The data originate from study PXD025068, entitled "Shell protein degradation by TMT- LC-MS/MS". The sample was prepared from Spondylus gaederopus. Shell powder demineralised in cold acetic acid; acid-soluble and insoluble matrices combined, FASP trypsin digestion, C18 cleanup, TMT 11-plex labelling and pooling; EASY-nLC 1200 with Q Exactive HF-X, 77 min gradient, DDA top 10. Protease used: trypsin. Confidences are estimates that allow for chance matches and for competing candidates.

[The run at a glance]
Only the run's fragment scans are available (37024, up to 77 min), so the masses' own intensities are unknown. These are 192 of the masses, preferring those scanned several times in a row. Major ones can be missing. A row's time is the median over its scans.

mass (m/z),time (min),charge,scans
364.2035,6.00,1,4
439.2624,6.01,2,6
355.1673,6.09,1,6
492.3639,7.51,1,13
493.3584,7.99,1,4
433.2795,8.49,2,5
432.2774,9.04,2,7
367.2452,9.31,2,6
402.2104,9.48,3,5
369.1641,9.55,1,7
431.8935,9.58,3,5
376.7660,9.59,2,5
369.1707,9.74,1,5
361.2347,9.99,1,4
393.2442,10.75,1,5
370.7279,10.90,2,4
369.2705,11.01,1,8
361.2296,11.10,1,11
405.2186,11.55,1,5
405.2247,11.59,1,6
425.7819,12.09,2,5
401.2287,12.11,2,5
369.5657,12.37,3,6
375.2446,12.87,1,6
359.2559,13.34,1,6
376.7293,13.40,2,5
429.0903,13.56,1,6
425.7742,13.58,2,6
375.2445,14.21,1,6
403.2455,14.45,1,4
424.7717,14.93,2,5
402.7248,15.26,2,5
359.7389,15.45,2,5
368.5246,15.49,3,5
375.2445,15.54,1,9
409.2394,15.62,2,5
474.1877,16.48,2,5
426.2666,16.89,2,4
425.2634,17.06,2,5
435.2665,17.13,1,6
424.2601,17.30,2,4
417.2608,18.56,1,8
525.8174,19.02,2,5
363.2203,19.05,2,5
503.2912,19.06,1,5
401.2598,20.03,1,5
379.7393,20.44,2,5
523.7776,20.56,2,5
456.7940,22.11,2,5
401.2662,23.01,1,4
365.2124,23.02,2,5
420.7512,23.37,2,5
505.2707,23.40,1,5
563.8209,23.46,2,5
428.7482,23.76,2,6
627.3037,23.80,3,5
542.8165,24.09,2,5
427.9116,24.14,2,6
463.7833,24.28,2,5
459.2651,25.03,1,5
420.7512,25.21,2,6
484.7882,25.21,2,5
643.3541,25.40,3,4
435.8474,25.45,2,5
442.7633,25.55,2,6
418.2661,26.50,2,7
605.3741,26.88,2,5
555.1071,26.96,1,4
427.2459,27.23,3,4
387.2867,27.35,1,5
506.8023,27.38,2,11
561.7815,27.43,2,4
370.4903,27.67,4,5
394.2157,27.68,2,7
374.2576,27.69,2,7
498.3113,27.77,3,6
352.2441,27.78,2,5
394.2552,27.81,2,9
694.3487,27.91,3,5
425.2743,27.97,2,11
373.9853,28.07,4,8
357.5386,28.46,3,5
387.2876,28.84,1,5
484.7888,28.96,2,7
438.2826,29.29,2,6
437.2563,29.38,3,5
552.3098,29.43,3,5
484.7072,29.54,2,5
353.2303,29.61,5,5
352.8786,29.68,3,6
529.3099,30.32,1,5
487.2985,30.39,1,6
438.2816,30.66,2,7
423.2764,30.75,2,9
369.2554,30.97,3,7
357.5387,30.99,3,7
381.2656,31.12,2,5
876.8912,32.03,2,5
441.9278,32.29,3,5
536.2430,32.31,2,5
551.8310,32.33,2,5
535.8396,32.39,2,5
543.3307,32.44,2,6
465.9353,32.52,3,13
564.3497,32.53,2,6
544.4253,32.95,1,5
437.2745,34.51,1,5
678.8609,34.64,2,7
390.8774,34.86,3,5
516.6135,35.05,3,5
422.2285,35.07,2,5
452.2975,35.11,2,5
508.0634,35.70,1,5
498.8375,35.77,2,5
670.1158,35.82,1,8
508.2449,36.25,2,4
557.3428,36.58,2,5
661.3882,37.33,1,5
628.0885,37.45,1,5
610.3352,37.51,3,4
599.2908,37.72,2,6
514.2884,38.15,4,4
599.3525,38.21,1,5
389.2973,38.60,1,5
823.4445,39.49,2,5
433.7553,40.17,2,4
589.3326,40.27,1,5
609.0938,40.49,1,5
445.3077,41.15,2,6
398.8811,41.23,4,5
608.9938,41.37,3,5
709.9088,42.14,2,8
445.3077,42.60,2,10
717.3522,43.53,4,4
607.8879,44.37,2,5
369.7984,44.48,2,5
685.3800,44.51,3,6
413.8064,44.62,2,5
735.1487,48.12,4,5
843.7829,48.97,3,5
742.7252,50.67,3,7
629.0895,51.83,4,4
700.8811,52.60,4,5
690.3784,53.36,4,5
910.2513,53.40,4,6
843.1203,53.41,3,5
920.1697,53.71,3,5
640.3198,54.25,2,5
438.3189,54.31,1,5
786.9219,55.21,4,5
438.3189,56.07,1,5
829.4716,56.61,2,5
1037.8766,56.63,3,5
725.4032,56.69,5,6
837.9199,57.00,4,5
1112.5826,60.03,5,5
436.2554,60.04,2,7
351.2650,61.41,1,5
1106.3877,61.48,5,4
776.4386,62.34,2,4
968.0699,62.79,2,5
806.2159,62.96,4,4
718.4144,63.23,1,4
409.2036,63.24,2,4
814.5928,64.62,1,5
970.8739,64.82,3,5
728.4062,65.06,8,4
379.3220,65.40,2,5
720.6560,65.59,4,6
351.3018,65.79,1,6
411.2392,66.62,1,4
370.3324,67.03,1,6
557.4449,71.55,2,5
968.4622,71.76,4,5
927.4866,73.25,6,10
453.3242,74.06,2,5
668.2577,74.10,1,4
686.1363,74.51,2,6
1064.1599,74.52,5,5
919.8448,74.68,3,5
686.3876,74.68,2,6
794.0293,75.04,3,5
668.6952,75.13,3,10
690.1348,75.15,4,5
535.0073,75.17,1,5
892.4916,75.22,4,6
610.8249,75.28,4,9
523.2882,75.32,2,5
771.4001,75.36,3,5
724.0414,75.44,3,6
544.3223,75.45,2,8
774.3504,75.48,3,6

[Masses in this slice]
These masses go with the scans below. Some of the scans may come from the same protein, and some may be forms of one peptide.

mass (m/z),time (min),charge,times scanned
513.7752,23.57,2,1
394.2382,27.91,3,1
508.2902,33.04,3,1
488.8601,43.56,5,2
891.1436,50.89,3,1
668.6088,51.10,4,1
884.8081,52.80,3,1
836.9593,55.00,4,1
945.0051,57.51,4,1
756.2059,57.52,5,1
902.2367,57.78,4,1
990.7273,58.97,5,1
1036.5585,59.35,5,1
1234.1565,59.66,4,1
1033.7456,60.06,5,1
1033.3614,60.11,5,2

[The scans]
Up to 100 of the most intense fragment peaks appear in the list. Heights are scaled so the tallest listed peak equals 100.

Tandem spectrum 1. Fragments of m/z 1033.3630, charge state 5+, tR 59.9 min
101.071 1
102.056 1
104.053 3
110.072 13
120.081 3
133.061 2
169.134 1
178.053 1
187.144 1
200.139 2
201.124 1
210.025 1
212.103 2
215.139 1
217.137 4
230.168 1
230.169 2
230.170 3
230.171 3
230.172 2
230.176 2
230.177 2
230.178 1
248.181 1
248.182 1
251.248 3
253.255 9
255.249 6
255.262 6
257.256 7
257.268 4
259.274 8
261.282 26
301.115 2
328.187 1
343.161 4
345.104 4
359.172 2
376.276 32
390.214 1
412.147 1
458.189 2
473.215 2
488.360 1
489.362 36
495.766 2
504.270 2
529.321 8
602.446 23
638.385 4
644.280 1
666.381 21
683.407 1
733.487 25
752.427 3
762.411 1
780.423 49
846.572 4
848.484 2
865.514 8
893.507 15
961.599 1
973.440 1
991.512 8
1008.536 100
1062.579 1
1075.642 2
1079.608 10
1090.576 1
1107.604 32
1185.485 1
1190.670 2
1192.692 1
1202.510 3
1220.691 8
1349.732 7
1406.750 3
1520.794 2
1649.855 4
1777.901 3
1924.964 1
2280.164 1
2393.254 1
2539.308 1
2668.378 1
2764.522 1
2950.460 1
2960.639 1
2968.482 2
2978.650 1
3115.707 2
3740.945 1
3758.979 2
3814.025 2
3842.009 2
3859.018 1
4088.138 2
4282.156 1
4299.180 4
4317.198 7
Peptide call: (tmt)-LGEHNIDVLEGNEQFINAAK(tmt)IITHPNFNGNTLDNDIMLIK(tmt) [99%]
Source protein: Trypsin (P00761, Sus scrofa), a common contaminant
Fragment ions: y1+ = 376.276; y2+ = 489.362; y3+ = 602.446; y4+ = 733.487; y5+ = 846.572; y6+ = 961.599; y7+ = 1075.642; y8+ = 1190.670; y30+ = 3814.025; b3+ = 529.321; b4+ = 666.381; b5+ = 780.423; b6+ = 893.507; b7+ = 1008.536; b8+ = 1107.604; b9+ = 1220.691; b10+ = 1349.732; b11+ = 1406.750; b12+ = 1520.794; b14+ = 1777.901; b15+ = 1924.964; b21+ = 2764.522; b23+ = 2978.650; b24+ = 3115.707; b30+ = 3758.979; b33+ = 4088.138; b35+ = 4317.198; b5-H2O+ = 762.411; b7-NH3+ = 991.512; b7-H2O++ = 495.766; b8-NH3+ = 1090.576; b23-H2O+ = 2960.639; b30-H2O+ = 3740.945; b31-H2O+ = 3842.009; b35-H2O+ = 4299.180; a4+ = 638.385; a5+ = 752.427; a6+ = 865.514; a8+ = 1079.608; a9+ = 1192.692; int. IT-CO = 187.144; int. PN = 212.103; int. IT = 215.139; int. EGN = 301.115; int. IDV = 328.187; int. NID = 343.161; int. DND = 345.104; int. PNF = 359.172; int. LDND = 458.189; int. PNFN = 473.215; int. PNFNGN = 644.280; immonium Q = 101.071; immonium E = 102.056; immonium M = 104.053; immonium H = 110.072; immonium F = 120.081; whole tag = 230.171

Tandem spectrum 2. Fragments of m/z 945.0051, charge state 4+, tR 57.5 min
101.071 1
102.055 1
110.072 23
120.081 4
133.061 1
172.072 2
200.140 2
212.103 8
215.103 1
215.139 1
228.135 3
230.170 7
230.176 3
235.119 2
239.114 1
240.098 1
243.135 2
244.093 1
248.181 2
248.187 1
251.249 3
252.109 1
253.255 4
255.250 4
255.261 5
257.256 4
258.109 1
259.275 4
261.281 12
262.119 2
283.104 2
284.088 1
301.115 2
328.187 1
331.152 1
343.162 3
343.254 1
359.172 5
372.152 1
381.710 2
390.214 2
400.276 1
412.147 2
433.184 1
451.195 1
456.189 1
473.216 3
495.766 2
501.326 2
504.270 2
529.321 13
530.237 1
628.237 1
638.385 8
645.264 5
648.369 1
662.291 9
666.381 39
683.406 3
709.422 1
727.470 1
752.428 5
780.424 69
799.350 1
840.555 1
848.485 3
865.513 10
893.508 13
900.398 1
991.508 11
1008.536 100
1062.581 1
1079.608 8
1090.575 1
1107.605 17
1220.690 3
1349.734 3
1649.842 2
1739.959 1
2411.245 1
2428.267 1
Relative to scan 1, this peptide measures about 1385.79 Da lighter. The peaks in common include that scan's b3+, b4+, b5+, b6+, b7+, b8+, b9+ and b10+. Moved by the same mass: that scan's y30+ to 2428.267 (y20+ here).
Peptide call: (tmt)-LGEHNIDVLEGNEQFINAAK(tmt)IITHPNFNGN [99%]
Source protein: Trypsin (P00761, Sus scrofa), a common contaminant
Fragment ions: y1+ = 133.061; y4+ = 451.195; y6+ = 662.291; y7+ = 799.350; y8+ = 900.398; y14+ = 1739.959; y20+ = 2428.267; b1+ = 343.254; b2+ = 400.276; b3+ = 529.321; b4+ = 666.381; b5+ = 780.424; b6+ = 893.508; b7+ = 1008.536; b8+ = 1107.605; b9+ = 1220.690; b10+ = 1349.734; b13+ = 1649.842; y2-H2O+ = 172.072; y4-H2O+ = 433.184; y6-NH3+ = 645.264; y20-NH3+ = 2411.245; b4-H2O+ = 648.369; b5-H2O++ = 381.710; b7-NH3+ = 991.508; b7-H2O++ = 495.766; b8-NH3+ = 1090.575; a3+ = 501.326; a4+ = 638.385; a5+ = 752.428; a6+ = 865.513; a8+ = 1079.608; int. NI-CO = 200.140; int. PN = 212.103; int. DV = 215.103; int. IT = 215.139; int. NI = 228.135; int. HP = 235.119; int. TH = 239.114; int. EQ-H2O = 240.098; int. LE = 243.135; int. NE = 244.093; int. HN = 252.109; int. EQ = 258.109; int. NF = 262.119; int. EGN-H2O = 283.104; int. EGN = 301.115; int. IDV = 328.187; int. NID = 343.162; int. PNF = 359.172; int. NEQ = 372.152; int. PNFN = 473.216; int. PNFNG = 530.237; immonium Q = 101.071; immonium E = 102.055; immonium H = 110.072; immonium F = 120.081; whole tag = 230.170

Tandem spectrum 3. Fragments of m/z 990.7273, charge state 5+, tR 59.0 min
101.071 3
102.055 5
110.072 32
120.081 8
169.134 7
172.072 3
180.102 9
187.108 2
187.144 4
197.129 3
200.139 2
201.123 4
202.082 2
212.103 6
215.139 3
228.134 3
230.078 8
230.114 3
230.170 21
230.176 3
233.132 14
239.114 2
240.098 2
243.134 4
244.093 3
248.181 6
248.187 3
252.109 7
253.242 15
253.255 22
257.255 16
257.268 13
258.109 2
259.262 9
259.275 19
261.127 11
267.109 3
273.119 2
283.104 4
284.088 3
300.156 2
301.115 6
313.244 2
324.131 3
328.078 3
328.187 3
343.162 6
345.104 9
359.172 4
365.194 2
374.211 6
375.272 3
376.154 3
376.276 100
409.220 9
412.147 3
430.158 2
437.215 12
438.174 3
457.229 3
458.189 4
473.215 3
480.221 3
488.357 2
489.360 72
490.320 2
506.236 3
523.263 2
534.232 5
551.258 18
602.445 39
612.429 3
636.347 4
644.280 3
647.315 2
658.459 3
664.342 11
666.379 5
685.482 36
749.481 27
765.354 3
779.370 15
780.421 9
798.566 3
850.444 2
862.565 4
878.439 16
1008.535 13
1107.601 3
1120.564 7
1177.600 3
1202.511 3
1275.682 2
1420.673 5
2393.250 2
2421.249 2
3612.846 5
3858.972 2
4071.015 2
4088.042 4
Against scan 1, the neutral mass is about 213.18 Da lighter. Shared peaks include that scan's y1+, y2+ and y3+.
Peptide call: LGEHNIDVLEGNEQFINAAK(tmt)IITHPNFNGNTLDNDIM(ox)LIK(tmt) [90%]
Source protein: Trypsin (P00761, Sus scrofa), a common contaminant
Fragment ions: y1+ = 376.276; y2+ = 489.360; y3+ = 602.445; y4+ = 749.481; y5+ = 862.565; b3+ = 300.156; b4+ = 437.215; b5+ = 551.258; b6+ = 664.342; b7+ = 779.370; b8+ = 878.439; b10+ = 1120.564; b13+ = 1420.673; b33+ = 3858.972; b35+ = 4088.042; y4-CH4SO+ = 685.482; y5-CH4SO+ = 798.566; b5-NH3+ = 534.232; b6-NH3+ = 647.315; b31-H2O+ = 3612.846; b35-NH3+ = 4071.015; a4+ = 409.220; a5+ = 523.263; a6+ = 636.347; a8+ = 850.444; int. GN = 172.072; int. IT-CO = 187.144; int. IT-H2O = 197.129; int. NI-CO = 200.139; int. DN-CO = 202.082; int. PN = 212.103; int. IT = 215.139; int. NI = 228.134; int. DN = 230.078; int. EQ-CO = 230.114; int. IM(ox)-CO = 233.132; int. TH = 239.114; int. EQ-H2O = 240.098; int. LE = 243.134; int. NE = 244.093; int. HN = 252.109; int. EQ = 258.109; int. IM(ox) = 261.127; int. EH = 267.109; int. GNT = 273.119; int. EGN-H2O = 283.104; int. EGN = 301.115; int. GEH = 324.131; int. IDV = 328.187; int. NID = 343.162; int. DND = 345.104; int. PNF = 359.172; int. HNI = 365.194; int. IM(ox)L = 374.211; int. DIM(ox) = 376.154; int. EGNE = 430.158; int. GEHN = 438.174; int. DVLE = 457.229; int. LDND = 458.189; int. PNFN = 473.215; int. HNID = 480.221; int. PNFNGN = 644.280; immonium Q = 101.071; immonium E = 102.055; immonium H = 110.072; immonium F = 120.081; whole tag = 230.170

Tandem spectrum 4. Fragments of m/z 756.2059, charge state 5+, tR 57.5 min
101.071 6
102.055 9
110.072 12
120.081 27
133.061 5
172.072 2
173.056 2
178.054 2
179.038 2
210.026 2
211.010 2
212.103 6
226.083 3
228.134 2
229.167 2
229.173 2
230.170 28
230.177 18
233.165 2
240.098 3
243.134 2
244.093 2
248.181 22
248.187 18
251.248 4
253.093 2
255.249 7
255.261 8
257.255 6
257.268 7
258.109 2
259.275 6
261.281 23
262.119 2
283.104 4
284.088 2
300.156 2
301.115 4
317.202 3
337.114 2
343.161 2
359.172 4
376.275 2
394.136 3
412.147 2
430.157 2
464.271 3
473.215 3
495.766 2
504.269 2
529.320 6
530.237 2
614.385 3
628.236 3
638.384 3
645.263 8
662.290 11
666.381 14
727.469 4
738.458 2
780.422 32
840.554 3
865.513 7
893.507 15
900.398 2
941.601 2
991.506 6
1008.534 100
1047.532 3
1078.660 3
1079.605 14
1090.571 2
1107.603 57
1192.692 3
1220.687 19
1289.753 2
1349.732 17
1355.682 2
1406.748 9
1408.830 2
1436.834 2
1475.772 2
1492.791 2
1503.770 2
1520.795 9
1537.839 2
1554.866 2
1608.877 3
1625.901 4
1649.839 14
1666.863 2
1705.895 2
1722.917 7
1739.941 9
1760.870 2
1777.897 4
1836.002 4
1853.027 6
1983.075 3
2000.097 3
Same neutral mass as scan 2, at another charge and at about the same time. Recurring here: that scan's b8+, b9+, b10+, b13+, y1+, y6+, y8+ and y14+.
Peptide call: (tmt)-LGEHNIDVLEGNEQFINAAK(tmt)IITHPNFNGN [99%]
Source protein: Trypsin (P00761, Sus scrofa), a common contaminant
Fragment ions: y1+ = 133.061; y6+ = 662.290; y8+ = 900.398; y12+ = 1554.866; y13+ = 1625.901; y14+ = 1739.941; y15+ = 1853.027; y16+ = 2000.097; b3+ = 529.320; b4+ = 666.381; b5+ = 780.422; b6+ = 893.507; b7+ = 1008.534; b8+ = 1107.603; b9+ = 1220.687; b10+ = 1349.732; b11+ = 1406.748; b12+ = 1520.795; b13+ = 1649.839; b14+ = 1777.897; y2-H2O+ = 172.072; y2-NH3+ = 173.056; y6-NH3+ = 645.263; y12-NH3+ = 1537.839; y13-NH3+ = 1608.877; y14-NH3+ = 1722.917; y15-NH3+ = 1836.002; y16-NH3+ = 1983.075; b7-NH3+ = 991.506; b7-H2O++ = 495.766; b8-NH3+ = 1090.571; b12-NH3+ = 1503.770; b14-NH3+ = 1760.870; a4+ = 638.384; a6+ = 865.513; a8+ = 1079.605; a9+ = 1192.692; a12+ = 1492.791; int. PN = 212.103; int. NE-H2O = 226.083; int. NI = 228.134; int. EQ-H2O = 240.098; int. LE = 243.134; int. NE = 244.093; int. EQ = 258.109; int. NF = 262.119; int. EGN-H2O = 283.104; int. LEG = 300.156; int. EGN = 301.115; int. NID = 343.161; int. PNF = 359.172; int. EGNE = 430.157; int. PNFN = 473.215; int. PNFNG = 530.237; int. NAAK(tmt) = 614.385; immonium Q = 101.071; immonium E = 102.055; immonium H = 110.072; immonium F = 120.081; whole tag = 230.170

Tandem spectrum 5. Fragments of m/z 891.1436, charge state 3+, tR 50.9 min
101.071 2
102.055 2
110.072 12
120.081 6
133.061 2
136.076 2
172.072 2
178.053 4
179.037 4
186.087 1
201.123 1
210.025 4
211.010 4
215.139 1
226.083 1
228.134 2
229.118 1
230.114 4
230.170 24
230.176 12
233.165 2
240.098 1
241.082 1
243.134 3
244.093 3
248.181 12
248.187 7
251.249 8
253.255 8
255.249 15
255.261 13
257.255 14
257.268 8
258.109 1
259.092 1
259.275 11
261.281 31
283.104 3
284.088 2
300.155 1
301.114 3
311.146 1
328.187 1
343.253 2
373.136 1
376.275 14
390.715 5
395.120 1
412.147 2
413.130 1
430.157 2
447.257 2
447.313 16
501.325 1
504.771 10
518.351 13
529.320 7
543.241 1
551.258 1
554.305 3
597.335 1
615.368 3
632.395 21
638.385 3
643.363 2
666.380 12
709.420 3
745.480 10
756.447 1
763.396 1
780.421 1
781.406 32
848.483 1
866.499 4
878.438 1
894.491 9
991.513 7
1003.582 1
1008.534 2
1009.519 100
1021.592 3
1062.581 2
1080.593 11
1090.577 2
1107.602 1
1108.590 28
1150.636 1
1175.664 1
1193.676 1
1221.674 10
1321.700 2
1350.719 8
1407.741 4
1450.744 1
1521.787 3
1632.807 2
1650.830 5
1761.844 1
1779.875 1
Peptide call: unidentified

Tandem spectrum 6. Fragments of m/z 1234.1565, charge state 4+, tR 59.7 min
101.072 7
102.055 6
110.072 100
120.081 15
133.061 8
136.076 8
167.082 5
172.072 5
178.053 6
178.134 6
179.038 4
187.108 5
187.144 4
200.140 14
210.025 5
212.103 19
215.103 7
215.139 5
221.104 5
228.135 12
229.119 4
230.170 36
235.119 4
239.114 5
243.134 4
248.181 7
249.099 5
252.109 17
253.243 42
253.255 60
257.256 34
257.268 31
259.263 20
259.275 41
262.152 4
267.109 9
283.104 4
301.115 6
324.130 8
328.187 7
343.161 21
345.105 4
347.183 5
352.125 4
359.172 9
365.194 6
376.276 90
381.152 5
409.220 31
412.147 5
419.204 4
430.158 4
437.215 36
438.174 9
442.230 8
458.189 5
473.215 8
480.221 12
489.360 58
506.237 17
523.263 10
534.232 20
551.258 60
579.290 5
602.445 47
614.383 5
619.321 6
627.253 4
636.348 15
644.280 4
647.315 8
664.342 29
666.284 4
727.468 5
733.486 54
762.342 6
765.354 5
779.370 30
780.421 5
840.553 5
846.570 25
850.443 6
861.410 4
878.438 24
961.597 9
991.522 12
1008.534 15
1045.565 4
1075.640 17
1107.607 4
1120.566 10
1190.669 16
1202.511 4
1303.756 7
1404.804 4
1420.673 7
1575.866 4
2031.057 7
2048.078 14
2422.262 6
Against scan 1, the neutral mass is about 229.18 Da lighter. Recurring here: that scan's y1+, y2+, y3+, y4+, y5+, y6+, y7+ and y8+. Shifted by that mass: that scan's b7+ to 779.370, b8+ to 878.438, b9+ to 991.522, b10+ to 1120.566.
Peptide call: LGEHNIDVLEGNEQFINAAK(tmt)IITHPNFNGNTLDNDIMLIK(tmt) [99%]
Source protein: Trypsin (P00761, Sus scrofa), a common contaminant
Fragment ions: y1+ = 376.276; y2+ = 489.360; y3+ = 602.445; y4+ = 733.486; y5+ = 846.570; y6+ = 961.597; y7+ = 1075.640; y8+ = 1190.669; y9+ = 1303.756; y10+ = 1404.804; y12+ = 1575.866; y16+ = 2048.078; b4+ = 437.215; b5+ = 551.258; b6+ = 664.342; b7+ = 779.370; b8+ = 878.438; b9+ = 991.522; b10+ = 1120.566; b13+ = 1420.673; b20+ = 2422.262; y16-NH3+ = 2031.057; b4-H2O+ = 419.204; b5-NH3+ = 534.232; b6-NH3+ = 647.315; b7-NH3+ = 762.342; b8-NH3+ = 861.410; a4+ = 409.220; a5+ = 523.263; a6+ = 636.348; a8+ = 850.443; int. GN = 172.072; int. DV-CO = 187.108; int. IT-CO = 187.144; int. NI-CO = 200.140; int. PN = 212.103; int. DV = 215.103; int. IT = 215.139; int. TH-H2O = 221.104; int. NI = 228.135; int. ID = 229.119; int. HP = 235.119; int. TH = 239.114; int. LE = 243.134; int. EH-H2O = 249.099; int. HN = 252.109; int. EH = 267.109; int. EGN-H2O = 283.104; int. EGN = 301.115; int. GEH = 324.130; int. IDV = 328.187; int. NID = 343.161; int. DND = 345.105; int. PNF = 359.172; int. HNI = 365.194; int. EHN = 381.152; int. EGNE = 430.158; int. GEHN = 438.174; int. NIDV = 442.230; int. LDND = 458.189; int. PNFN = 473.215; int. HNID = 480.221; int. NAAK(tmt) = 614.383; int. PNFNGN = 644.280; immonium Q = 101.072; immonium E = 102.055; immonium H = 110.072; immonium F = 120.081; whole tag = 230.170

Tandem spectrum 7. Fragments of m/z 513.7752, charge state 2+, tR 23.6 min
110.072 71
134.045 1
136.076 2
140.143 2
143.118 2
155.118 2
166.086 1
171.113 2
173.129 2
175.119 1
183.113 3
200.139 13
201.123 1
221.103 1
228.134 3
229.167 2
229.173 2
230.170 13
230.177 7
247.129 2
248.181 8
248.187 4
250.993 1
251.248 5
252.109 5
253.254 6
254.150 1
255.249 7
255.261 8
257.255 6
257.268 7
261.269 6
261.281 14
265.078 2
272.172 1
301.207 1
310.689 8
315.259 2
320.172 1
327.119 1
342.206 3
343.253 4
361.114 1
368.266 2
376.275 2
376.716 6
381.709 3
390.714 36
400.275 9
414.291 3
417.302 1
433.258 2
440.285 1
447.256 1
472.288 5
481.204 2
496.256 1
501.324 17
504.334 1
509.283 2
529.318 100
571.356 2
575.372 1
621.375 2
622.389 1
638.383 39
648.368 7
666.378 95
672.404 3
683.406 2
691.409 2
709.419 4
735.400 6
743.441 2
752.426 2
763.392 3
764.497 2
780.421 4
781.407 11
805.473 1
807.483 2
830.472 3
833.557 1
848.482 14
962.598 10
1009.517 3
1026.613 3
Against scan 2, the neutral mass is about 2750.46 Da lighter. Recurring here: that scan's b1+, b2+, b3+, b4+ and b5+.
Peptide call: (tmt)-LGEHNID [95%]
Source protein: Trypsin (P00761, Sus scrofa), a common contaminant
Fragment ions: y1+ = 134.045; y2+ = 247.129; b1+ = 343.253; b2+ = 400.275; b3+ = 529.318; b4+ = 666.378; b5+ = 780.421; b5++ = 390.714; b6++ = 447.256; y4-NH3+ = 481.204; b4-H2O+ = 648.368; b5-NH3+ = 763.392; b5-H2O++ = 381.709; a1+ = 315.259; a3+ = 501.324; a4+ = 638.383; a5+ = 752.426; int. NI-CO = 200.139; int. NI = 228.134; int. HN = 252.109; immonium H = 110.072; whole tag = 230.170

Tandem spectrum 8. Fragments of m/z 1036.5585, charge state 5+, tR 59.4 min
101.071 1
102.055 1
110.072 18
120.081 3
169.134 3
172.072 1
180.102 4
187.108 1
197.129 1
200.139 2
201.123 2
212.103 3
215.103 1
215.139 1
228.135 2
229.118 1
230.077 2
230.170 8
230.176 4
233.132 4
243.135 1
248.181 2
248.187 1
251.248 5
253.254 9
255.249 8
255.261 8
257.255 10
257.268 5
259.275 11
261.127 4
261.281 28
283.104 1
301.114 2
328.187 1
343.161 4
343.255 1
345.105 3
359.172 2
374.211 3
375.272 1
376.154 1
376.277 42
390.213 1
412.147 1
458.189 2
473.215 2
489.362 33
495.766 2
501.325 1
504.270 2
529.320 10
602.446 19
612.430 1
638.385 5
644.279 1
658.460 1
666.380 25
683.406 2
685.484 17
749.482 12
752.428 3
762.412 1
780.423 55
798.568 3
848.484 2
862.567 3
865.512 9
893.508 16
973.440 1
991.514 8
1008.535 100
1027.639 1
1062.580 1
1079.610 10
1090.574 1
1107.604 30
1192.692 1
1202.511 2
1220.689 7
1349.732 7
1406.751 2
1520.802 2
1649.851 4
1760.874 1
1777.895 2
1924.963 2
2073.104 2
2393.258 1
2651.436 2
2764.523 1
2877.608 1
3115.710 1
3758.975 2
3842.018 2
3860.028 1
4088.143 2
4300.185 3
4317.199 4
Relative to scan 3, the neutral mass is about 229.16 Da heavier. The peaks in common include scan 3's y1+, y2+, y3+, y4+ and y5+. Shifted by that mass: that scan's b3+ to 529.320, b4+ to 666.380, b5+ to 780.423, b6+ to 893.508, b7+ to 1008.535.
Peptide call: (tmt)-LGEHNIDVLEGNEQFINAAK(tmt)IITHPNFNGNTLDNDIM(ox)LIK(tmt) [99%]
Source protein: Trypsin (P00761, Sus scrofa), a common contaminant
Fragment ions: y1+ = 376.277; y2+ = 489.362; y3+ = 602.446; y4+ = 749.482; y5+ = 862.567; b1+ = 343.255; b3+ = 529.320; b4+ = 666.380; b5+ = 780.423; b6+ = 893.508; b7+ = 1008.535; b8+ = 1107.604; b9+ = 1220.689; b10+ = 1349.732; b11+ = 1406.751; b12+ = 1520.802; b13+ = 1649.851; b14+ = 1777.895; b15+ = 1924.963; b20+ = 2651.436; b21+ = 2764.523; b22+ = 2877.608; b24+ = 3115.710; b30+ = 3758.975; b31+ = 3860.028; b33+ = 4088.143; b35+ = 4317.199; y4-CH4SO+ = 685.484; y5-CH4SO+ = 798.568; y7-CH4SO+ = 1027.639; b5-H2O+ = 762.412; b7-NH3+ = 991.514; b7-H2O++ = 495.766; b8-NH3+ = 1090.574; b14-NH3+ = 1760.874; b31-H2O+ = 3842.018; b35-NH3+ = 4300.185; b39-H2O++ = 2393.258; a3+ = 501.325; a4+ = 638.385; a5+ = 752.428; a6+ = 865.512; a8+ = 1079.610; a9+ = 1192.692; int. GN = 172.072; int. DV-CO = 187.108; int. IT-H2O = 197.129; int. NI-CO = 200.139; int. ID-CO = 201.123; int. PN = 212.103; int. DV = 215.103; int. IT = 215.139; int. NI = 228.135; int. ID = 229.118; int. DN = 230.077; int. IM(ox)-CO = 233.132; int. LE = 243.135; int. IM(ox) = 261.127; int. EGN-H2O = 283.104; int. EGN = 301.114; int. IDV = 328.187; int. NID = 343.161; int. DND = 345.105; int. PNF = 359.172; int. IM(ox)L = 374.211; int. DIM(ox) = 376.154; int. LDND = 458.189; int. PNFN = 473.215; int. PNFNGN = 644.279; immonium Q = 101.071; immonium E = 102.055; immonium H = 110.072; immonium F = 120.081; whole tag = 230.170

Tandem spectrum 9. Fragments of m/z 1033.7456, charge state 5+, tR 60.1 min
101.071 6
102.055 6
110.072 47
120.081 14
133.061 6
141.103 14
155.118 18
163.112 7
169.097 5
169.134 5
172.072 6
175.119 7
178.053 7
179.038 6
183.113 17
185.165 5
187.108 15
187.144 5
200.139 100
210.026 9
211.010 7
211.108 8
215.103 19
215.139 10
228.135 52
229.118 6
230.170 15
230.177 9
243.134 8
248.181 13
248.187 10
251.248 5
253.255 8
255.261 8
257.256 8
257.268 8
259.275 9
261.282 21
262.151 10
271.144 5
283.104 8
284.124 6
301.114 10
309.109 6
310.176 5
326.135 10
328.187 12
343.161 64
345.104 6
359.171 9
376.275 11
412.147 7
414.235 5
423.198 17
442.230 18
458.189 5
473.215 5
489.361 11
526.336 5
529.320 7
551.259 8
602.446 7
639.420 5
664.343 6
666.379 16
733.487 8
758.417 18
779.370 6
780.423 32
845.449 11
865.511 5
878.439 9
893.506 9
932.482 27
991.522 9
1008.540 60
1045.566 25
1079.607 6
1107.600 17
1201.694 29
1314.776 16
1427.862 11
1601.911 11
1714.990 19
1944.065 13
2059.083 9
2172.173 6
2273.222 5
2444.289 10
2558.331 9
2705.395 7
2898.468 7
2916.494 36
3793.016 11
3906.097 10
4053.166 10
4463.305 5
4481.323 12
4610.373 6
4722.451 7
Peptide call: (tmt)-LGEHNIDVLEGNEQ(deam)FINAAK(tmt)IITHPNFN(deam)GNTLDNDIMLIK(tmt) [10%]; alternatively (tmt)-LGEHNIDVLEGN(deam)EQFINAAK(tmt)IITHPNFN(deam)GNTLDNDIMLIK(tmt) [10%]; alternatively (tmt)-LGEHNIDVLEGNEQFINAAK(tmt)IITHPNFN(deam)GN(deam)TLDNDIMLIK(tmt) [10%]; alternatively (tmt)-LGEHNIDVLEGNEQFIN(deam)AAK(tmt)IITHPNFN(deam)GNTLDNDIMLIK(tmt) [10%]
These differ only in where the modification sits.
Source protein: Trypsin (P00761, Sus scrofa), a common contaminant, if the peptide is right
Fragment ions, assuming the first: y1+ = 376.275; y2+ = 489.361; y3+ = 602.446; y4+ = 733.487; b3+ = 529.320; b4+ = 666.379; b5+ = 780.423; b6+ = 893.506; b7+ = 1008.540; b8+ = 1107.600; y36-H2O+ = 4481.323; a6+ = 865.511; a8+ = 1079.607; immonium E = 102.055; immonium H = 110.072; immonium F = 120.081; whole tag = 230.170

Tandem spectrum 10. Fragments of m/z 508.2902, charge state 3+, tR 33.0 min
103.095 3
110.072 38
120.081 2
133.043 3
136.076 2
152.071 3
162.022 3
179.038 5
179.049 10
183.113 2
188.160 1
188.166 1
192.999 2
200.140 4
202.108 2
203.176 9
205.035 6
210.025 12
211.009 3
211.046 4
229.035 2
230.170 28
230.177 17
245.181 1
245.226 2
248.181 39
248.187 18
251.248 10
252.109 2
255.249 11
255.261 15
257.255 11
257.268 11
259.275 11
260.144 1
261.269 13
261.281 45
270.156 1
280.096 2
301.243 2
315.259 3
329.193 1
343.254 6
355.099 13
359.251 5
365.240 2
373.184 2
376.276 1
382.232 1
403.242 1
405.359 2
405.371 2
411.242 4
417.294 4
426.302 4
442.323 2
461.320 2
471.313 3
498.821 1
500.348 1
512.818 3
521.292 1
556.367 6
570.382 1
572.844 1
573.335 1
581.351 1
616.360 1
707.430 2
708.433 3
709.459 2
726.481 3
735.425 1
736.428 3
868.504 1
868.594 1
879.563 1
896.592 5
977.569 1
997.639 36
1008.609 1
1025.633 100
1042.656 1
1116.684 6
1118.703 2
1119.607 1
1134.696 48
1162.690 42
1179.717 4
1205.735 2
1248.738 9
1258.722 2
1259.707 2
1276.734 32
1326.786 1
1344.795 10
Compared with scan 7, the neutral mass is about 496.31 Da heavier. The peaks in common include scan 7's b1+. Moved by the same mass: that scan's b2+ to 896.592 (b6+ here), b3+ to 1025.633 (b7+ here), b4+ to 1162.690 (b8+ here), b5+ to 1276.734 (b9+ here).
Peptide call: (tmt)-IQVRLGEHNID [99%]
Source protein: Trypsin (P00761, Sus scrofa), a common contaminant
Fragment ions: b1+ = 343.254; b2+ = 471.313; b3+ = 570.382; b4+ = 726.481; b6+ = 896.592; b7+ = 1025.633; b8+ = 1162.690; b9+ = 1276.734; b4-NH3+ = 709.459; b6-NH3+ = 879.563; b7-NH3+ = 1008.609; b8-H2O++ = 572.844; b8-NH3++ = 573.335; b9-H2O+ = 1258.722; b9-NH3+ = 1259.707; a1+ = 315.259; a6+ = 868.594; a7+ = 997.639; a8+ = 1134.696; a9+ = 1248.738; immonium H = 110.072; whole tag = 230.170

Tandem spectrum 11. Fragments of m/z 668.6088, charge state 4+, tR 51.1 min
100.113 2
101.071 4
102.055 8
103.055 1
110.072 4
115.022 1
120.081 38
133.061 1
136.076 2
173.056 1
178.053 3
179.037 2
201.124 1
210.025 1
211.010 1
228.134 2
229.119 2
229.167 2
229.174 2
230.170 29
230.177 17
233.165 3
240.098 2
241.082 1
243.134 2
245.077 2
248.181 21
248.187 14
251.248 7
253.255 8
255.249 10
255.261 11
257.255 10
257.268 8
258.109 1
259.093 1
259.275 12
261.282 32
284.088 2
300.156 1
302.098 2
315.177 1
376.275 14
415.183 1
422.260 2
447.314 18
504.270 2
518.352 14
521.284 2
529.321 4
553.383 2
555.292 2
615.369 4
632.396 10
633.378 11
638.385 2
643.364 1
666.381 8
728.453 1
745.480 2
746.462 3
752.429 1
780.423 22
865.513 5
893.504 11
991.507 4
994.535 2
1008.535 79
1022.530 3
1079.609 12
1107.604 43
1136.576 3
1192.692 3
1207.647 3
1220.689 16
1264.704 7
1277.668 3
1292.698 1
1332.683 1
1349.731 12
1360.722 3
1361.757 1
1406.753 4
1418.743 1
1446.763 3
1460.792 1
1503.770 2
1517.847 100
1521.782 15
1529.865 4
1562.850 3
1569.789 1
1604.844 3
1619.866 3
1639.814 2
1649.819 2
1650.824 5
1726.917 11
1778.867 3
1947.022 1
Peptide call: (tmt)-LGEHNIDVLEGN(deam)EQ(deam)FINAAK(tmt) [35%]; alternatively (tmt)-LGEHNIDVLEGN(deam)EQFINAAK(tmt) picked at isotope +1 [35%]; alternatively (tmt)-LGEHNIDVLEGN(deam)EQFIN(deam)AAK(tmt) [25%]
Source protein: Trypsin (P00761, Sus scrofa), a common contaminant
Fragment ions, assuming the first: y1+ = 376.275; y2+ = 447.314; y3+ = 518.352; y4+ = 632.396; y5+ = 745.480; y18++ = 1136.576; b3+ = 529.321; b4+ = 666.381; b5+ = 780.423; b6+ = 893.504; b7+ = 1008.535; b8+ = 1107.604; b9+ = 1220.689; b10+ = 1349.731; b11+ = 1406.753; b12+ = 1521.782; b13+ = 1650.824; y4-NH3+ = 615.369; y5-NH3+ = 728.453; b7-NH3+ = 991.507; b12-H2O+ = 1503.770; a4+ = 638.385; a5+ = 752.429; a6+ = 865.513; a8+ = 1079.609; a9+ = 1192.692; int. GN(deam) = 173.056; int. ID-CO = 201.124; int. NI = 228.134; int. ID = 229.119; int. EQ(deam)-H2O = 241.082; int. LE = 243.134; int. N(deam)E = 245.077; int. EQ(deam) = 259.093; int. EGN(deam)-H2O = 284.088; int. LEG = 300.156; int. EGN(deam) = 302.098; int. LEGN(deam) = 415.183; immonium E = 102.055; immonium H = 110.072; immonium F = 120.081; whole tag = 230.170

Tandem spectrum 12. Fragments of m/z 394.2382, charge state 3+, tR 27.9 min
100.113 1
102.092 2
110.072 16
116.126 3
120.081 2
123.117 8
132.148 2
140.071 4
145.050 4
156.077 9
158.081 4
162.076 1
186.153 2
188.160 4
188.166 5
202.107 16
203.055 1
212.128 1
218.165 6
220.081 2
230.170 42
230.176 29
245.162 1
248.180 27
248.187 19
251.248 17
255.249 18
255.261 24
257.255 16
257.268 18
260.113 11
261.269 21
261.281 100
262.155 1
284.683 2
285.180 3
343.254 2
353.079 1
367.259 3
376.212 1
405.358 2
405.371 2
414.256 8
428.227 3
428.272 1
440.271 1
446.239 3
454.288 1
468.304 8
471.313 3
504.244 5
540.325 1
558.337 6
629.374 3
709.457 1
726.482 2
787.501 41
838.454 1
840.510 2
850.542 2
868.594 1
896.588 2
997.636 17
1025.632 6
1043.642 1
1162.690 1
Relative to scan 10, this peptide measures about 342.16 Da lighter. The peaks in common include scan 10's b1+, b2+, b4+, b6+ and b7+.
Peptide call: (tmt)-IQVRLGEH [65%]
Source protein: Trypsin (P00761, Sus scrofa), a common contaminant, if the peptide is right
Fragment ions: y1+ = 156.077; y7+ = 838.454; b1+ = 343.254; b2+ = 471.313; b4+ = 726.482; b6+ = 896.588; b7+ = 1025.632; b2-NH3+ = 454.288; b4-NH3+ = 709.457; a6+ = 868.594; a7+ = 997.636; immonium H = 110.072; whole tag = 230.170

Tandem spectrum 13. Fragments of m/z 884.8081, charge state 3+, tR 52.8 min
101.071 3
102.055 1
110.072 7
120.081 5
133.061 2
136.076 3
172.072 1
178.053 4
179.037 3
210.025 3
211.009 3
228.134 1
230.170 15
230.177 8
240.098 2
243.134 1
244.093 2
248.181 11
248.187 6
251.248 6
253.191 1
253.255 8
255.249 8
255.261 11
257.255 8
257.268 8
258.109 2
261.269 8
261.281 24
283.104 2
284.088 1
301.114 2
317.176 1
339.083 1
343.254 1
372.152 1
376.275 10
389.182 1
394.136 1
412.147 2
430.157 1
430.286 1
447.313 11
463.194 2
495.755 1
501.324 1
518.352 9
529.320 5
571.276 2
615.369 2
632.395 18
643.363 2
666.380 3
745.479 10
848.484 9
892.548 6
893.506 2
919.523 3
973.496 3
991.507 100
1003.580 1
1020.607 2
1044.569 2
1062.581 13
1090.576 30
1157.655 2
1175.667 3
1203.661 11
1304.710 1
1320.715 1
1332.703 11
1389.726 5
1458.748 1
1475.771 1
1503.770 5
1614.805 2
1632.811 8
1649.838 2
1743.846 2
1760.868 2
Against scan 2, the neutral mass is about 1124.59 Da lighter. The peaks in common include scan 2's b1+, b3+ and b4+.
Peptide call: (tmt)-LGEHN(-nh3)IDVLEGNEQFINAAK(tmt) [55%]
Source protein: Trypsin (P00761, Sus scrofa), a common contaminant, if the peptide is right
Fragment ions: y1+ = 376.275; y2+ = 447.313; y3+ = 518.352; y4+ = 632.395; y5+ = 745.479; y6+ = 892.548; y7+ = 1020.607; y10+ = 1320.715; b1+ = 343.254; b3+ = 529.320; b4+ = 666.380; b7+ = 991.507; b8+ = 1090.576; b9+ = 1203.661; b10+ = 1332.703; b11+ = 1389.726; b12+ = 1503.770; b13+ = 1632.811; b14+ = 1760.868; y2-NH3+ = 430.286; y4-NH3+ = 615.369; y7-NH3+ = 1003.580; b7-H2O+ = 973.496; b13-H2O+ = 1614.805; b14-NH3+ = 1743.846; a3+ = 501.324; a8+ = 1062.581; a9+ = 1175.667; a10+ = 1304.710; a12+ = 1475.771; int. GN = 172.072; int. IN = 228.134; int. EQ-H2O = 240.098; int. LE = 243.134; int. NE = 244.093; int. EQ = 258.109; int. EGN-H2O = 283.104; int. EGN = 301.114; int. NEQ = 372.152; int. EGNE = 430.157; int. HN(-nh3)ID = 463.194; immonium Q = 101.071; immonium E = 102.055; immonium H = 110.072; immonium F = 120.081; whole tag = 230.170

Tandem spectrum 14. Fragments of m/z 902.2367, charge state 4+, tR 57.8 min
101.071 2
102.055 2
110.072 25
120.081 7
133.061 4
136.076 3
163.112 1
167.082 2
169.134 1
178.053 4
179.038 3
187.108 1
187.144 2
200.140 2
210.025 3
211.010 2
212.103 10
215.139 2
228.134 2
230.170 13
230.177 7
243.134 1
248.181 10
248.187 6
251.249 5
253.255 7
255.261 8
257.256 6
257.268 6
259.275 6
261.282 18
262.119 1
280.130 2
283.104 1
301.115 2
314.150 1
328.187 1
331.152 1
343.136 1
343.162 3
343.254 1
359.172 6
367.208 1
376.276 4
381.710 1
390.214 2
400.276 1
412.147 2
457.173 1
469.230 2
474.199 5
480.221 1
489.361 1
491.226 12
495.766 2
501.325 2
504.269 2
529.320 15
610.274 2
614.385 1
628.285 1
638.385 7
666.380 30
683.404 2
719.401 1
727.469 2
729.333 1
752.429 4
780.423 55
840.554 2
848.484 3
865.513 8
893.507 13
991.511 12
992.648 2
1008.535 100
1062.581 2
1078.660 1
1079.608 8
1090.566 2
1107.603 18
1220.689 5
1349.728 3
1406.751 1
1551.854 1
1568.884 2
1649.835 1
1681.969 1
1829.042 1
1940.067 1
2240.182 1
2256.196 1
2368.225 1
Against scan 2, the neutral mass is about 171.07 Da lighter. Recurring here: that scan's b5+, b6+, b7+, b8+, b9+, b10+, b13+ and y1+. Moved by the same mass: that scan's y4+ to 280.130 (y2+ here), y6+ to 491.226 (y4+ here), y7+ to 628.285 (y5+ here), y8+ to 729.333 (y6+ here), y14+ to 1568.884 (y12+ here).
Peptide call: (tmt)-LGEHNIDVLEGNEQFINAAK(tmt)IITHPNFN [99%]
Source protein: Trypsin (P00761, Sus scrofa), a common contaminant
Fragment ions: y1+ = 133.061; y2+ = 280.130; y4+ = 491.226; y5+ = 628.285; y6+ = 729.333; y12+ = 1568.884; y13+ = 1681.969; y14+ = 1829.042; b1+ = 343.254; b2+ = 400.276; b3+ = 529.320; b4+ = 666.380; b5+ = 780.423; b6+ = 893.507; b7+ = 1008.535; b8+ = 1107.603; b9+ = 1220.689; b10+ = 1349.728; b11+ = 1406.751; b13+ = 1649.835; y2-H2O+ = 262.119; y4-NH3+ = 474.199; y10-H2O++ = 683.404; y11-NH3++ = 719.401; y12-NH3+ = 1551.854; y15-NH3+ = 1940.067; y18-NH3+ = 2240.182; y19-H2O+ = 2368.225; b5-H2O++ = 381.710; b7-NH3+ = 991.511; b7-H2O++ = 495.766; b8-NH3+ = 1090.566; a3+ = 501.325; a4+ = 638.385; a5+ = 752.429; a6+ = 865.513; a8+ = 1079.608; int. IT-CO = 187.144; int. NI-CO = 200.140; int. PN = 212.103; int. IT = 215.139; int. NI = 228.134; int. LE = 243.134; int. EGN-H2O = 283.104; int. EGN = 301.115; int. IDV = 328.187; int. NID = 343.162; int. PNF = 359.172; int. HNID = 480.221; int. NAAK(tmt) = 614.385; immonium Q = 101.071; immonium E = 102.055; immonium H = 110.072; immonium F = 120.081; whole tag = 230.170

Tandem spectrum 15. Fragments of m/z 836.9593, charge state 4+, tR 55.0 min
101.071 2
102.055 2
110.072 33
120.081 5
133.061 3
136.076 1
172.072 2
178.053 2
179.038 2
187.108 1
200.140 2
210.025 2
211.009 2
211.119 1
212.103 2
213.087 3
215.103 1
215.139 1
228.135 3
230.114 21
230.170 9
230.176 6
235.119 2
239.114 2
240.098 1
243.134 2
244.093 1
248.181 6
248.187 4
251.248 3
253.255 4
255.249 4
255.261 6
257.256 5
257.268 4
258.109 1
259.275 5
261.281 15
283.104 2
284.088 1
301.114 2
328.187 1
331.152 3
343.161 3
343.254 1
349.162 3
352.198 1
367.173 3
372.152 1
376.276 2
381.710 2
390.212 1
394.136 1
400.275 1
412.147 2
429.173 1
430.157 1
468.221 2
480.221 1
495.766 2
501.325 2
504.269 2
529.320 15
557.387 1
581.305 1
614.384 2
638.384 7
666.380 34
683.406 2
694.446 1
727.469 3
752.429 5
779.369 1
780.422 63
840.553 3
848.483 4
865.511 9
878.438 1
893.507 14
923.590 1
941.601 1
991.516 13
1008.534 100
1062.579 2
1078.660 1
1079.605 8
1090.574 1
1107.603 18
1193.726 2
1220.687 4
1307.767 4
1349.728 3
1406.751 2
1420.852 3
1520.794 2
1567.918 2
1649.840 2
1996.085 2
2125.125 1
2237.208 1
Against scan 14, the neutral mass is about 261.11 Da lighter. Shared peaks include scan 14's b6+, b7+, b8+, b9+, b10+, b11+, b13+ and y1+. Shifted by that mass: that scan's y4+ to 230.114 (y2+ here), y5+ to 367.173 (y3+ here), y6+ to 468.221 (y4+ here), y12+ to 1307.767 (y10+ here), y13+ to 1420.852 (y11+ here).
Peptide call: (tmt)-LGEHNIDVLEGNEQFINAAK(tmt)IITHPN [99%]
Source protein: Trypsin (P00761, Sus scrofa), a common contaminant
Fragment ions: y1+ = 133.061; y2+ = 230.114; y3+ = 367.173; y4+ = 468.221; y5+ = 581.305; y9+ = 1193.726; y10+ = 1307.767; y11+ = 1420.852; y12+ = 1567.918; y16+ = 1996.085; y17+ = 2125.125; b1+ = 343.254; b2+ = 400.275; b3+ = 529.320; b4+ = 666.380; b5+ = 780.422; b6+ = 893.507; b7+ = 1008.534; b8+ = 1107.603; b9+ = 1220.687; b10+ = 1349.728; b11+ = 1406.751; b12+ = 1520.794; b13+ = 1649.840; y2-H2O+ = 212.103; y2-NH3+ = 213.087; y3-H2O+ = 349.162; b5-H2O++ = 381.710; b7-NH3+ = 991.516; b7-H2O++ = 495.766; b8-NH3+ = 1090.574; a3+ = 501.325; a4+ = 638.384; a5+ = 752.429; a6+ = 865.511; a8+ = 1079.605; int. GN = 172.072; int. DV-CO = 187.108; int. NI-CO = 200.140; int. TH-CO = 211.119; int. DV = 215.103; int. IT = 215.139; int. NI = 228.135; int. HP = 235.119; int. TH = 239.114; int. EQ-H2O = 240.098; int. LE = 243.134; int. NE = 244.093; int. EQ = 258.109; int. EGN-H2O = 283.104; int. EGN = 301.114; int. IDV = 328.187; int. NID = 343.161; int. ITH = 352.198; int. NEQ = 372.152; int. GNEQ = 429.173; int. EGNE = 430.157; int. HNID = 480.221; int. NAAK(tmt) = 614.384; immonium Q = 101.071; immonium E = 102.055; immonium H = 110.072; immonium F = 120.081; whole tag = 230.170

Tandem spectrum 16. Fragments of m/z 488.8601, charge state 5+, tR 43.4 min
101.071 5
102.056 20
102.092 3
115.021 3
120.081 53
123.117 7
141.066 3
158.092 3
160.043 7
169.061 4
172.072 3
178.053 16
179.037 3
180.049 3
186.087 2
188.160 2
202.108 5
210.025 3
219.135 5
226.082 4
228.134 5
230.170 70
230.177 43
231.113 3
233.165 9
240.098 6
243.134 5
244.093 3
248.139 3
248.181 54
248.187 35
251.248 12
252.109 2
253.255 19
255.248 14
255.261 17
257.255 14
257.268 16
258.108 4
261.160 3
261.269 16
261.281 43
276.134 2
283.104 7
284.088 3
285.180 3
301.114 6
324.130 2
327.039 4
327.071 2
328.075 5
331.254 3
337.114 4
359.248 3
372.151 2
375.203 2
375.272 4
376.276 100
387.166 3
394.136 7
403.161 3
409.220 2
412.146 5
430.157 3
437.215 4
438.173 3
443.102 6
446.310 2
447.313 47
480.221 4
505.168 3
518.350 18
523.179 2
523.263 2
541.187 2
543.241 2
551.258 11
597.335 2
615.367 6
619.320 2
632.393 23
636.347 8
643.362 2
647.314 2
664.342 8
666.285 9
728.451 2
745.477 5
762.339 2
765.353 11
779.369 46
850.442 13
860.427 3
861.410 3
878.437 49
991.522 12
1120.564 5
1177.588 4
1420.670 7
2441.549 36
Against scan 6, the neutral mass is about 2493.33 Da lighter. Shared peaks include scan 6's b5+, b6+, b7+, b8+, b9+, b10+, b13+ and y1+.
Peptide call: LGEHNIDVLEGNEQFINAAK(tmt) [99%]
Source protein: Trypsin (P00761, Sus scrofa), a common contaminant
Fragment ions: y1+ = 376.276; y2+ = 447.313; y3+ = 518.350; y4+ = 632.393; y5+ = 745.477; b4+ = 437.215; b5+ = 551.258; b5++ = 276.134; b6+ = 664.342; b7+ = 779.369; b8+ = 878.437; b9+ = 991.522; b10+ = 1120.564; b11+ = 1177.588; b13+ = 1420.670; y1-NH3+ = 359.248; y4-NH3+ = 615.367; y5-NH3+ = 728.451; b6-NH3+ = 647.314; b7-NH3+ = 762.339; b8-H2O+ = 860.427; b8-NH3+ = 861.410; a4+ = 409.220; a5+ = 523.263; a6+ = 636.347; a8+ = 850.442; int. EGN-H2O = 283.104; int. EGN = 301.114; int. GEH = 324.130; int. NEQ = 372.151; int. FIN = 375.203; int. EGNE = 430.157; int. GEHN = 438.173; int. HNID = 480.221; immonium Q = 101.071; immonium E = 102.056; immonium F = 120.081; whole tag = 230.170

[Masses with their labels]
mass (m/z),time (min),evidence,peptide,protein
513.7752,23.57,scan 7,(tmt)-LGEHNID,"Trypsin (P00761) of Sus scrofa, a contaminant"
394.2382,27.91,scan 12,(tmt)-IQVRLGEH (uncertain),"Trypsin (P00761) of Sus scrofa, a contaminant, if the peptide is right"
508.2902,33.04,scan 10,(tmt)-IQVRLGEHNID,"Trypsin (P00761) of Sus scrofa, a contaminant"
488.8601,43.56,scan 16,LGEHNIDVLEGNEQFINAAK(tmt),"Trypsin (P00761) of Sus scrofa, a contaminant"
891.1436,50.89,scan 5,unassigned,-
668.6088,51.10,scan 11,(tmt)-LGEHNIDVLEGN(deam)EQ(deam)FINAAK(tmt) (modification uncertain),"Trypsin (P00761) of Sus scrofa, a contaminant"
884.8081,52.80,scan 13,(tmt)-LGEHN(-nh3)IDVLEGNEQFINAAK(tmt) (uncertain),"Trypsin (P00761) of Sus scrofa, a contaminant, if the peptide is right"
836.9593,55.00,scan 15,(tmt)-LGEHNIDVLEGNEQFINAAK(tmt)IITHPN,"Trypsin (P00761) of Sus scrofa, a contaminant"
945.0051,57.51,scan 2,(tmt)-LGEHNIDVLEGNEQFINAAK(tmt)IITHPNFNGN,"Trypsin (P00761) of Sus scrofa, a contaminant"
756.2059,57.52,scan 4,(tmt)-LGEHNIDVLEGNEQFINAAK(tmt)IITHPNFNGN,"Trypsin (P00761) of Sus scrofa, a contaminant"
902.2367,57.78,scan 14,(tmt)-LGEHNIDVLEGNEQFINAAK(tmt)IITHPNFN,"Trypsin (P00761) of Sus scrofa, a contaminant"
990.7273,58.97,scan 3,LGEHNIDVLEGNEQFINAAK(tmt)IITHPNFNGNTLDNDIM(ox)LIK(tmt),"Trypsin (P00761) of Sus scrofa, a contaminant"
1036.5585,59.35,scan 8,(tmt)-LGEHNIDVLEGNEQFINAAK(tmt)IITHPNFNGNTLDNDIM(ox)LIK(tmt),"Trypsin (P00761) of Sus scrofa, a contaminant"
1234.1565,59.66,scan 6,LGEHNIDVLEGNEQFINAAK(tmt)IITHPNFNGNTLDNDIMLIK(tmt),"Trypsin (P00761) of Sus scrofa, a contaminant"
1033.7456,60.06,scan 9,(tmt)-LGEHNIDVLEGNEQ(deam)FINAAK(tmt)IITHPNFN(deam)GNTLDNDIMLIK(tmt) (only a guess),"Trypsin (P00761) of Sus scrofa, a contaminant, if the peptide is right"
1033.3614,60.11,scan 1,(tmt)-LGEHNIDVLEGNEQFINAAK(tmt)IITHPNFNGNTLDNDIMLIK(tmt),"Trypsin (P00761) of Sus scrofa, a contaminant"

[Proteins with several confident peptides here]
- Scans 1, 2, 3, 4, 6, 7, 8, 10, 11, 14, 15 and 16: 7 peptides of Trypsin (P00761, Sus scrofa), a common contaminant. These scans cover residues 54-97 of its 231 residues. Scans 9, 12 and 13 may belong here too.